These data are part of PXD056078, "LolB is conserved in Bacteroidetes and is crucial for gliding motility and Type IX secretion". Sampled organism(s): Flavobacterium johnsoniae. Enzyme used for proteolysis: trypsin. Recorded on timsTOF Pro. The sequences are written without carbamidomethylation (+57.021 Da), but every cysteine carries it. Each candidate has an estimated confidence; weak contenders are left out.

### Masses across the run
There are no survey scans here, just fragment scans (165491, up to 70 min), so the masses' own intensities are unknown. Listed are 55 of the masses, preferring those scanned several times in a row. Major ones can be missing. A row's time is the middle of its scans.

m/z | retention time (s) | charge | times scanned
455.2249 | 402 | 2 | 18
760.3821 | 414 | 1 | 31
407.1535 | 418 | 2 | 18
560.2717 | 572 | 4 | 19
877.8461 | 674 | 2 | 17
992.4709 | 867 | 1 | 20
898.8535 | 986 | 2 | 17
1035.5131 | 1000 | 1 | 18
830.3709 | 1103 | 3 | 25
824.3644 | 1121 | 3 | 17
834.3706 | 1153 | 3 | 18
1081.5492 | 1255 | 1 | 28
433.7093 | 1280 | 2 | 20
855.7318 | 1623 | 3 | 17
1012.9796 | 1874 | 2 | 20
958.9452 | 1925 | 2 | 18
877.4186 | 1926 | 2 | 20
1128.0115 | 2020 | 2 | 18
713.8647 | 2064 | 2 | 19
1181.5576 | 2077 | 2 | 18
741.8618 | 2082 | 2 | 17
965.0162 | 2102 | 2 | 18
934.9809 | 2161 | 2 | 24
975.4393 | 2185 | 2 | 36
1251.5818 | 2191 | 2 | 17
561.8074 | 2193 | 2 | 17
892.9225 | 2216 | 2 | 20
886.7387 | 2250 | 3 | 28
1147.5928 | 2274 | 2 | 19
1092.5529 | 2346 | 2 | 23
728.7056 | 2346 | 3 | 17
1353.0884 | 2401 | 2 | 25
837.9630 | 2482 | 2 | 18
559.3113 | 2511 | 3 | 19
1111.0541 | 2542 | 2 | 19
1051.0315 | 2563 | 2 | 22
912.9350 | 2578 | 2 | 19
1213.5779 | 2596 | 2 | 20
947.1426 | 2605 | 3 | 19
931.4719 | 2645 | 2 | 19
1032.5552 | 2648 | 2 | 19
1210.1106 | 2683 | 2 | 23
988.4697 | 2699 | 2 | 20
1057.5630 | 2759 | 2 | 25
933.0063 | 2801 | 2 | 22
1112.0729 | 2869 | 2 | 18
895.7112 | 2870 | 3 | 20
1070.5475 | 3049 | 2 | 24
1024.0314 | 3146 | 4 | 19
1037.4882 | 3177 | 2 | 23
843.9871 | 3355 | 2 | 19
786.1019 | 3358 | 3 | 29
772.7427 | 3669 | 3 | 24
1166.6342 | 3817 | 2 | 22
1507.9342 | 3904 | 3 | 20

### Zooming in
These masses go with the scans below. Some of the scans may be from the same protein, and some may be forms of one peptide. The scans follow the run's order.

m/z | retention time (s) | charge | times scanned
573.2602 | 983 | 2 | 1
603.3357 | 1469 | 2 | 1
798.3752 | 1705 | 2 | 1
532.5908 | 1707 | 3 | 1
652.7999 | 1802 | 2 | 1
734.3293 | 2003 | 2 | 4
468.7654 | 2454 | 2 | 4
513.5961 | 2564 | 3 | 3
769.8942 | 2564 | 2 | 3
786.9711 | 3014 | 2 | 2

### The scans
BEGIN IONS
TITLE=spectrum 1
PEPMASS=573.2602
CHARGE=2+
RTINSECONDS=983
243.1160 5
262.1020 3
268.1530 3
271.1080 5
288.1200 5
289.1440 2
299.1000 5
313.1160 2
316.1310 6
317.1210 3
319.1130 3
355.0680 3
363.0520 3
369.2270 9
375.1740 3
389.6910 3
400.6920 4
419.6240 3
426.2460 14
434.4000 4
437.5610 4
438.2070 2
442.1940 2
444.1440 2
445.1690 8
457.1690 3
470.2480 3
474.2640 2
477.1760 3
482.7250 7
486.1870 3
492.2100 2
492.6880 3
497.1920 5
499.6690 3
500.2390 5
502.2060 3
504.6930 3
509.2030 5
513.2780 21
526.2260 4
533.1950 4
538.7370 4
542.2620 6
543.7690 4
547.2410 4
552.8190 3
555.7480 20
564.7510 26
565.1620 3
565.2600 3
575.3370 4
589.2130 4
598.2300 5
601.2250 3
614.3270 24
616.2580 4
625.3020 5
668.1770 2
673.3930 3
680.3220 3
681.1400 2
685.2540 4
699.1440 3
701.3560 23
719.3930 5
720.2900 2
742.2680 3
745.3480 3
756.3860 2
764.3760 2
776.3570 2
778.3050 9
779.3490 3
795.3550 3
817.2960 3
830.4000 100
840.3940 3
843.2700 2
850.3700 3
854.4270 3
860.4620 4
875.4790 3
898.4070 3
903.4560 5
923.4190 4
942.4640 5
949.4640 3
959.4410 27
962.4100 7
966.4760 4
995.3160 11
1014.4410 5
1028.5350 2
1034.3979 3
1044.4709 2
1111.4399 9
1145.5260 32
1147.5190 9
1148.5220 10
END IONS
Best hit: WEESTSGPPR [0.90]
What each peak is: y8 = 830.4000 | parent = 1145.5260 | y9 = 959.4410 | parent-NH3++ = 564.7510 | y6 = 614.3270 | y7 = 701.3560 | y5 = 513.2780 | y4 = 426.2460 | y3 = 369.2270 | b3 = 445.1690 | b2 = 316.1310 | b6 = 720.2900

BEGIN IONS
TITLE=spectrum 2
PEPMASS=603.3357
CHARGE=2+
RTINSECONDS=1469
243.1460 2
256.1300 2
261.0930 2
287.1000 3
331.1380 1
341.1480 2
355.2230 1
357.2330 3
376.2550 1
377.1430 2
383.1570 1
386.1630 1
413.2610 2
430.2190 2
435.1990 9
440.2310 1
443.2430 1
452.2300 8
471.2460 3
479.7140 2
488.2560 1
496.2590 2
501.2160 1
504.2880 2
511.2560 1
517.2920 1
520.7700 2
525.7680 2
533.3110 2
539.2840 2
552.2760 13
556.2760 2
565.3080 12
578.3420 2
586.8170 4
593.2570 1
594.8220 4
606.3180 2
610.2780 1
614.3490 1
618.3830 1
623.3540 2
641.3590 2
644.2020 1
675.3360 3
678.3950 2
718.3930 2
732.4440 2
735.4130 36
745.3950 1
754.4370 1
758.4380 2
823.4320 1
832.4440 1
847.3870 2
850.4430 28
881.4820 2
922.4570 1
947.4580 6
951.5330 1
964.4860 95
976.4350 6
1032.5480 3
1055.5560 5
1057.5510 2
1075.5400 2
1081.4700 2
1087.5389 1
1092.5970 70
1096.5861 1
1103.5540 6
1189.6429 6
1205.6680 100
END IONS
Best hit: LKNDGLLNYR [0.99]
What each peak is: parent = 1205.6680 | y8 = 964.4860 | y9 = 1092.5970 | y6 = 735.4130 | y7 = 850.4430 | y4 = 565.3080 | y3-NH3 = 435.1990 | y3 = 452.2300 | y8-NH3 = 947.4580 | parent-NH3++ = 594.8220 | int NDG = 287.1000 | y6-NH3 = 718.3930 | y9-NH3 = 1075.5400 | b5-NH3++ = 256.1300 | b6 = 641.3590 | int KN = 243.1460 | b6-H2O = 623.3540 | y5 = 678.3950 | b7 = 754.4370 | y7-H2O = 832.4440 | b5-NH3 = 511.2560

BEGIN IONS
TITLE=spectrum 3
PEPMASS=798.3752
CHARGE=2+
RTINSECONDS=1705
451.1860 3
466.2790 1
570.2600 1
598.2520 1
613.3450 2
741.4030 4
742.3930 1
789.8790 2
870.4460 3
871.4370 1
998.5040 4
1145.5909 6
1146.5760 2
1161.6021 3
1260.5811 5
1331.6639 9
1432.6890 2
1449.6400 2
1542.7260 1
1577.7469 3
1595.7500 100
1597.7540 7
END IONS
Best hit: YTADFQEQFYRK [0.99]
What each peak is: parent = 1595.7500 | y8 = 1145.5909 | y9 = 1260.5811 | y5 = 741.4030 | y7 = 998.5040 | b4 = 451.1860 | y6 = 870.4460 | y11 = 1432.6890 | y4 = 613.3450 | b11 = 1449.6400 | a5 = 570.2600 | y3 = 466.2790 | b5 = 598.2520

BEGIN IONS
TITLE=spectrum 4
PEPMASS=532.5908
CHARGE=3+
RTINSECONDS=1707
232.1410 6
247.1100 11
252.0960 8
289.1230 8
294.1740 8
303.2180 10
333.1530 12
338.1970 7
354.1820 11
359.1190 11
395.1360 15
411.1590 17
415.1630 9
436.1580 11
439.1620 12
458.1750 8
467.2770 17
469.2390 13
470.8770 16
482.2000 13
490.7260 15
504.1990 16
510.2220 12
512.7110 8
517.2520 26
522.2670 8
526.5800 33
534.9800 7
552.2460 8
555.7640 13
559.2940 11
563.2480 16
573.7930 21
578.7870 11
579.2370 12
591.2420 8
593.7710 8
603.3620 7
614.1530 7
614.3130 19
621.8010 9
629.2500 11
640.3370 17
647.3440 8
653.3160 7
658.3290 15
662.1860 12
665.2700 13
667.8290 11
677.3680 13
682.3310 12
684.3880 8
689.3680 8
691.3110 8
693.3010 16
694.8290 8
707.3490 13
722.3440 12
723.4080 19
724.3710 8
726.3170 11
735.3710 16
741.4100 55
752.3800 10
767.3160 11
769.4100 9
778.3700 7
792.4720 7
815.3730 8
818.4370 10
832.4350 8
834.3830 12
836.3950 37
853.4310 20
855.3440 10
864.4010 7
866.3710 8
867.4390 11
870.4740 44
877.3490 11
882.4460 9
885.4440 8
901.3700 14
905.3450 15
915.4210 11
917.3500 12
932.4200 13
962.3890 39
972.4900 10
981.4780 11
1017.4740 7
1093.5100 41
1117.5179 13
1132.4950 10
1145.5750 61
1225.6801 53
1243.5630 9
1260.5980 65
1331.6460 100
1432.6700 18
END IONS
The same neutral mass as scan 3, at another charge and at about the same time. The peaks in common include scan 3's y5, y8, y9 and y11.
Best hit: YTADFQEQFYRK [0.99]
What each peak is: y10 = 1331.6460 | y9 = 1260.5980 | y8 = 1145.5750 | y5 = 741.4100 | parent-H2O+++ = 526.5800 | y6-NH3 = 853.4310 | y11 = 1432.6700 | y7-NH3 = 981.4780 | b6 = 726.3170 | b2-H2O = 247.1100 | b7 = 855.3440 | y2 = 303.2180 | y9-NH3 = 1243.5630 | y9-H2O++ = 621.8010 | y5-NH3 = 724.3710

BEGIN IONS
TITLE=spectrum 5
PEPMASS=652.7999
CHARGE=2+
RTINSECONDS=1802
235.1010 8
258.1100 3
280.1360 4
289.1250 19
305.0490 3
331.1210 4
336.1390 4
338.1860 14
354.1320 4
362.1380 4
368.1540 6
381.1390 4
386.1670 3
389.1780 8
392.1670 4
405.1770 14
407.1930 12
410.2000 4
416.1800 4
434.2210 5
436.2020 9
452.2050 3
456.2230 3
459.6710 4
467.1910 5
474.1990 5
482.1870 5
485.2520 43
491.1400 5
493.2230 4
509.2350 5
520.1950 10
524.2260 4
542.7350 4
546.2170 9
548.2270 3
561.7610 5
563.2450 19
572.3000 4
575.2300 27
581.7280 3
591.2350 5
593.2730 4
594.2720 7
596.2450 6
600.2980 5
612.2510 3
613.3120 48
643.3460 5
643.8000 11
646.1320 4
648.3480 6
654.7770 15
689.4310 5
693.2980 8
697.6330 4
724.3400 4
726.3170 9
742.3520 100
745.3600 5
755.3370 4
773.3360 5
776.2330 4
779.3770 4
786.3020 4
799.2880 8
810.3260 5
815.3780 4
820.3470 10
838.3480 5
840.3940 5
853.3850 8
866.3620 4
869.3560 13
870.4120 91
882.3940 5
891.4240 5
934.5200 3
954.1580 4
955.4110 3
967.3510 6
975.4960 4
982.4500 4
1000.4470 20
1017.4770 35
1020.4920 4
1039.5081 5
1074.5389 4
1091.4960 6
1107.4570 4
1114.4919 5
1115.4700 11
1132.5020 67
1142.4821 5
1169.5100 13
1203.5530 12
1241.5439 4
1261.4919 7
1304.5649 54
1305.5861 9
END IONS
Best hit: TADFQEQFYR [0.99]
What each peak is: y5 = 742.3520 | y6 = 870.4120 | y8 = 1132.5020 | y4 = 613.3120 | y3 = 485.2520 | y7 = 1017.4770 | y7-NH3 = 1000.4470 | b5 = 563.2450 | y2 = 338.1860 | int FQE = 405.1770 | y9 = 1203.5530 | y8-NH3 = 1115.4700 | parent-H2O++ = 643.8000 | b7 = 820.3470 | b5-NH3 = 546.2170 | y6-NH3 = 853.3850 | int QEQ-H2O = 368.1540 | y8-H2O = 1114.4919 | y7++ = 509.2350 | y9-H2O++ = 593.2730 | y5-H2O = 724.3400 | int QEQ = 386.1670 | int QE = 258.1100

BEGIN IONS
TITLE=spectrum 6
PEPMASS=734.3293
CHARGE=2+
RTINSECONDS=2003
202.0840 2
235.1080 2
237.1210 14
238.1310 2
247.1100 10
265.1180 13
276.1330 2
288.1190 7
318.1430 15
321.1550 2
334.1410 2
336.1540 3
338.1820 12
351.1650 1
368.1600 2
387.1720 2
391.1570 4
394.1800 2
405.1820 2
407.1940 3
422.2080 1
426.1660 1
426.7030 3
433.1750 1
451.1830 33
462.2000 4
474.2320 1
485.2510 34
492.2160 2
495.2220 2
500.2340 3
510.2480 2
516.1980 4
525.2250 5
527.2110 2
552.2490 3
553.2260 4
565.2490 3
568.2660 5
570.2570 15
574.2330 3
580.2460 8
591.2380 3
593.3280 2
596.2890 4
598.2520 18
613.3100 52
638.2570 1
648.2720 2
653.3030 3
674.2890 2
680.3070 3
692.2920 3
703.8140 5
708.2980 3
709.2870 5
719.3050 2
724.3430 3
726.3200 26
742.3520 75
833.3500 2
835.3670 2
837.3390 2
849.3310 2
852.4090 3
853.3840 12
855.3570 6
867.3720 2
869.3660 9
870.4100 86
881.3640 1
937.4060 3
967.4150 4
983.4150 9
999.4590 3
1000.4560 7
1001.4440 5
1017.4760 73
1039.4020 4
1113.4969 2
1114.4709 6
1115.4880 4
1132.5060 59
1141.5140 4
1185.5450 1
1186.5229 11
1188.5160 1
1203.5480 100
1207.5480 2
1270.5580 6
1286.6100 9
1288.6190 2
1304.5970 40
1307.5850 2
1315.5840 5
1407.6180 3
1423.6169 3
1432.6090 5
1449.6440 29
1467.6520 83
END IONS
Compared with scan 3, the neutral mass is about 128.09 Da lighter. Shared peaks include that scan's b4 and b5. Moved by the same mass: scan 3's y3 to 338.1820 (y2 here), y4 to 485.2510 (y3 here), y5 to 613.3100 (y4 here), y6 to 742.3520 (y5 here), y7 to 870.4100 (y6 here).
Best hit: YTADFQEQFYR [0.99]
What each peak is: y9 = 1203.5480 | y6 = 870.4100 | parent = 1467.6520 | y5 = 742.3520 | y7 = 1017.4760 | y8 = 1132.5060 | y4 = 613.3100 | y10 = 1304.5970 | y3 = 485.2510 | b4 = 451.1830 | b5 = 598.2520 | a5 = 570.2570 | b3-H2O = 318.1430 | a2 = 237.1210 | b2 = 265.1180 | y6-NH3 = 853.3840 | y2 = 338.1820 | y9-NH3 = 1186.5229 | b2-H2O = 247.1100 | b8 = 983.4150 | b5-H2O = 580.2460 | y7-NH3 = 1000.4560 | int TAD = 288.1190 | b7 = 855.3570 | b6-NH3 = 709.2870 | int ADFQ = 462.2000 | y8-NH3 = 1115.4880 | y4-NH3 = 596.2890 | b3 = 336.1540 | y7-H2O = 999.4590 | y6-H2O = 852.4090 | b6-H2O = 708.2980 | y5-H2O = 724.3430 | y7-H2O++ = 500.2340 | y6-H2O++ = 426.7030 | int FQ = 276.1330 | int ADF = 334.1410 | b7-H2O = 837.3390 | y2-NH3 = 321.1550 | y9-H2O = 1185.5450 | b4-H2O = 433.1750

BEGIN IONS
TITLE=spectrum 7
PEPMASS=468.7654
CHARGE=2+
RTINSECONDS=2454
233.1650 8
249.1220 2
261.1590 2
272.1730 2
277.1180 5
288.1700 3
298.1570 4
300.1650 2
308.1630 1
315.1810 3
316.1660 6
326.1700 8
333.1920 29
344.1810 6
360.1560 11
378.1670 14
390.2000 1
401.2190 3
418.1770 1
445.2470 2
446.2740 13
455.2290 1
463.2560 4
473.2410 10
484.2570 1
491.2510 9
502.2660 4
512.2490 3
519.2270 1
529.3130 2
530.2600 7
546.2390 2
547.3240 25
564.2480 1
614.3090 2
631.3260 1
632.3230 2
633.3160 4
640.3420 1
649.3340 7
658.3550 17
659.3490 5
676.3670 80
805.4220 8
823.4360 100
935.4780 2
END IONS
Best hit: IFETLWK [0.99]
What each peak is: y6 = 823.4360 | y5 = 676.3670 | y2 = 333.1920 | y4 = 547.3240 | y5-H2O = 658.3550 | int FET = 378.1670 | y3 = 446.2740 | int FET-H2O = 360.1560 | b4-H2O = 473.2410 | b4 = 491.2510 | a2 = 233.1650 | int ETL-H2O = 326.1700 | y6-H2O = 805.4220 | int ETLW = 530.2600 | y2-NH3 = 316.1660 | int ETL = 344.1810 | int FE = 277.1180 | a4 = 463.2560 | int TLW = 401.2190 | y2-H2O = 315.1810 | int FE-CO = 249.1220 | b2 = 261.1590 | y4-H2O = 529.3130 | b3 = 390.2000

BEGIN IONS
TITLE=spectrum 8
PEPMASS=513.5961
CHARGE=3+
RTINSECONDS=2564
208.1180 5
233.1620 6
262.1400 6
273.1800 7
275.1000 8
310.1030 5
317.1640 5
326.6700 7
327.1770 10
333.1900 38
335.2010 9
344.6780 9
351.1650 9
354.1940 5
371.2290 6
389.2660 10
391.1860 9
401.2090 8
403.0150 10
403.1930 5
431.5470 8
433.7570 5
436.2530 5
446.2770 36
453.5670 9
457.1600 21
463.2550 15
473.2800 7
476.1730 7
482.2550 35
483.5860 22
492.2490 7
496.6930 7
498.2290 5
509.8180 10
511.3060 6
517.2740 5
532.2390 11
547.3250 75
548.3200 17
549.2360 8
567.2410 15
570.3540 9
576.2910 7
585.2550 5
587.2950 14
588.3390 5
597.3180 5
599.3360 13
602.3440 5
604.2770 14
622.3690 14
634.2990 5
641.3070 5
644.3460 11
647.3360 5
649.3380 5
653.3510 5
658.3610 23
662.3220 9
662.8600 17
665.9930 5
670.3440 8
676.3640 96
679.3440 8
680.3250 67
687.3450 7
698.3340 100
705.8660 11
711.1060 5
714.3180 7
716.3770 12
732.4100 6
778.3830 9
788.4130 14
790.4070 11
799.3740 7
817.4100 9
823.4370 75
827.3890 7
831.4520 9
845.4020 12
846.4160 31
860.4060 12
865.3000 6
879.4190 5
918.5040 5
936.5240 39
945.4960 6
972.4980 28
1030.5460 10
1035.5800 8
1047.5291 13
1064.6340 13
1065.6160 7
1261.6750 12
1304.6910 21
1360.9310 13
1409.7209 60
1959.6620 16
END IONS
Relative to scan 7, the neutral mass is about 602.25 Da heavier. The peaks in common include that scan's y2, y3, y4, y5 and y6.
Best hit: ESEEKIFETLWK [0.99]
What each peak is: b6-H2O = 698.3340 | y5 = 676.3640 | y4 = 547.3250 | y6 = 823.4370 | y11 = 1409.7209 | y7 = 936.5240 | y2 = 333.1900 | y3 = 446.2770 | y5-H2O = 658.3610 | b4-H2O = 457.1600 | y10-H2O = 1304.6910 | y8 = 1064.6340 | b7-H2O = 845.4020 | int EKI = 371.2290 | b5-H2O = 585.2550 | y7-H2O = 918.5040 | y10-NH3++ = 653.3510

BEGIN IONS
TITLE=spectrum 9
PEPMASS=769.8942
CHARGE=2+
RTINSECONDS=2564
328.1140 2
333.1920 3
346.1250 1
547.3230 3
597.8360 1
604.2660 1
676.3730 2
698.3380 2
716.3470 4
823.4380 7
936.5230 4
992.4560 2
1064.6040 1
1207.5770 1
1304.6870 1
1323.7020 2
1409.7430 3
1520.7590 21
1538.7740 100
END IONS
The same neutral mass as scan 8, at another charge and at about the same time. Shared peaks include that scan's y2, y4, y5, y6, y7 and y11.
Best hit: ESEEKIFETLWK [0.99]
What each peak is: parent = 1538.7740 | y6 = 823.4380 | y7 = 936.5230 | b6 = 716.3470 | y4 = 547.3230 | y2 = 333.1920 | y11 = 1409.7430 | y5 = 676.3730 | b6-H2O = 698.3380 | b3-H2O = 328.1140 | b8 = 992.4560 | y8 = 1064.6040 | y10-H2O = 1304.6870 | b3 = 346.1250

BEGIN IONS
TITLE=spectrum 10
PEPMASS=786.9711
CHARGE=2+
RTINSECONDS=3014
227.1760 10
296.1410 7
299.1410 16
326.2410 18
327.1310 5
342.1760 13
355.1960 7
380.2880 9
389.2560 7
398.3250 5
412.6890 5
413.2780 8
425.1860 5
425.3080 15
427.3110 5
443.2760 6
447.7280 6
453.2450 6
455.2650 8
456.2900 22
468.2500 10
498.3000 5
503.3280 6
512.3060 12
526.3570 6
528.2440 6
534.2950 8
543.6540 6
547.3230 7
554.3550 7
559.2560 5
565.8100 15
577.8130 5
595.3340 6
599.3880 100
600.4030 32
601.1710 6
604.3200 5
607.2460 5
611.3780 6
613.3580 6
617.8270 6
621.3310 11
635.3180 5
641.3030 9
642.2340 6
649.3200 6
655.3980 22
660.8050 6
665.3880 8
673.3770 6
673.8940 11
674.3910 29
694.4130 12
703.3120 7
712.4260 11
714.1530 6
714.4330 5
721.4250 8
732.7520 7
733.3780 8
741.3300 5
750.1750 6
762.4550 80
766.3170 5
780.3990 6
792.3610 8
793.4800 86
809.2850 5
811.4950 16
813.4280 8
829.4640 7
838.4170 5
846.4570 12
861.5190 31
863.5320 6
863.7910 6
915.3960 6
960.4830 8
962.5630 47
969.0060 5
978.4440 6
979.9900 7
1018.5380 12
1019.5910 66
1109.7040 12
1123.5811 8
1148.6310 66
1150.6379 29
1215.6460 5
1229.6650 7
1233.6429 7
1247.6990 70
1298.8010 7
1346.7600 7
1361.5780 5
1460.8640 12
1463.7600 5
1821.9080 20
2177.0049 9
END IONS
Best hit: LLVVEGTVYPLLTR [0.99]
What each peak is: y5 = 599.3880 | b8-H2O = 793.4800 | y6 = 762.4550 | y11 = 1247.6990 | y10 = 1148.6310 | y9 = 1019.5910 | y8 = 962.5630 | y7 = 861.5190 | b3 = 326.2410 | b8 = 811.4950 | b4 = 425.3080 | y10-H2O++ = 565.8100 | b7-H2O = 694.4130 | y12++ = 673.8940 | b7 = 712.4260 | b2 = 227.1760 | y13-H2O++ = 721.4250 | y3 = 389.2560 | b5 = 554.3550 | y12 = 1346.7600 | b6 = 611.3780 | a5 = 526.3570

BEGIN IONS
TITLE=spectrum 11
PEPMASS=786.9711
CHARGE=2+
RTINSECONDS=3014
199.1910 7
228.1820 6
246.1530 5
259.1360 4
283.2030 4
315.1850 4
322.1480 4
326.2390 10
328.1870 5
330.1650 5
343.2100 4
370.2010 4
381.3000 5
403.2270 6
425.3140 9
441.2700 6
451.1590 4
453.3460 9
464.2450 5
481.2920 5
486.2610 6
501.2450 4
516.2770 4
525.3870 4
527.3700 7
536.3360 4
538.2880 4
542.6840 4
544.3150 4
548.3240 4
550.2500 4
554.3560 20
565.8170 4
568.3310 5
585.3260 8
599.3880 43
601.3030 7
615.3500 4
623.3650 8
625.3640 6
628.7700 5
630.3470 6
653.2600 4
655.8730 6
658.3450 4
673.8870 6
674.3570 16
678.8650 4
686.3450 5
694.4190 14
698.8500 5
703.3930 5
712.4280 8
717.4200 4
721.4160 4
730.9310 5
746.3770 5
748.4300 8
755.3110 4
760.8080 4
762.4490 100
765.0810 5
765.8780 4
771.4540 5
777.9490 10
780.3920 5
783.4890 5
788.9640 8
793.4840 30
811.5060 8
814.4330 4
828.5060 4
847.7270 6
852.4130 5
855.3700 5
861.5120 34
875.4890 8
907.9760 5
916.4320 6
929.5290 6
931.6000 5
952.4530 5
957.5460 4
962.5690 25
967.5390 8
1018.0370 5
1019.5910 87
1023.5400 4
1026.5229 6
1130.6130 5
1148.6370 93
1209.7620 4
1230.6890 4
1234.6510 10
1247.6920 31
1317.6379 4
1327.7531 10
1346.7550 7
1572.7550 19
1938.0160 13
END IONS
Same precursor as scan 10 and at about the same time. Recurring here: scan 10's y6, y7, y8, y9, y10, y11, y12 and y12++.
Best hit: LLVVEGTVYPLLTR [0.99]
What each peak is: y6 = 762.4490 | y10 = 1148.6370 | y9 = 1019.5910 | y5 = 599.3880 | y7 = 861.5120 | y11 = 1247.6920 | b8-H2O = 793.4840 | y8 = 962.5690 | b5 = 554.3560 | b7-H2O = 694.4190 | b3 = 326.2390 | b4 = 425.3140 | b7 = 712.4280 | b8 = 811.5060 | y12 = 1346.7550 | int LVVE = 441.2700 | y12++ = 673.8870 | int VVE = 328.1870 | y10-H2O = 1130.6130 | y11-H2O++ = 615.3500 | y11-NH3 = 1230.6890 | b5-H2O = 536.3360 | y2-NH3 = 259.1360 | y13-H2O++ = 721.4160 | y10-H2O++ = 565.8170

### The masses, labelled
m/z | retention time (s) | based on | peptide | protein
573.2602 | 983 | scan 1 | WEESTSGPPR | PadR family transcriptional regulator (A0A1B2U0Y4)
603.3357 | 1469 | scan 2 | LKNDGLLNYR | PadR family transcriptional regulator (A0A1B2U0Y4)
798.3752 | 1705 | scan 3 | YTADFQEQFYRK | Kdo domain containing protein (A0A1M5P7I4)
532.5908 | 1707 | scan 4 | YTADFQEQFYRK | Kdo domain containing protein (A0A1M5P7I4)
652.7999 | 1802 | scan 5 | TADFQEQFYR | Kdo domain containing protein (A0A1M5P7I4)
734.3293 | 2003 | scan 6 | YTADFQEQFYR | Kdo domain containing protein (A0A1M5P7I4)
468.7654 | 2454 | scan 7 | IFETLWK | Kdo domain containing protein (A0A1M5P7I4)
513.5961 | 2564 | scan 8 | ESEEKIFETLWK | Kdo domain containing protein (A0A1M5P7I4)
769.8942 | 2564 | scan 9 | ESEEKIFETLWK | Kdo domain containing protein (A0A1M5P7I4)
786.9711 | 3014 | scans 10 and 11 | LLVVEGTVYPLLTR | PadR family transcriptional regulator (A0A1B2U0Y4)

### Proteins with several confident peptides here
- Scans 1, 2, 10 and 11: 3 peptides of PadR family transcriptional regulator (BKM63_02285, A0A1B2U0Y4). These scans cover residues 42-75 of its 110 residues.
- Scans 3, 4, 5, 6, 7, 8 and 9: 5 peptides of Kdo domain containing protein (SAMN05444388_105263, A0A1M5P7I4). These scans cover residues 220-243 of its 255 residues.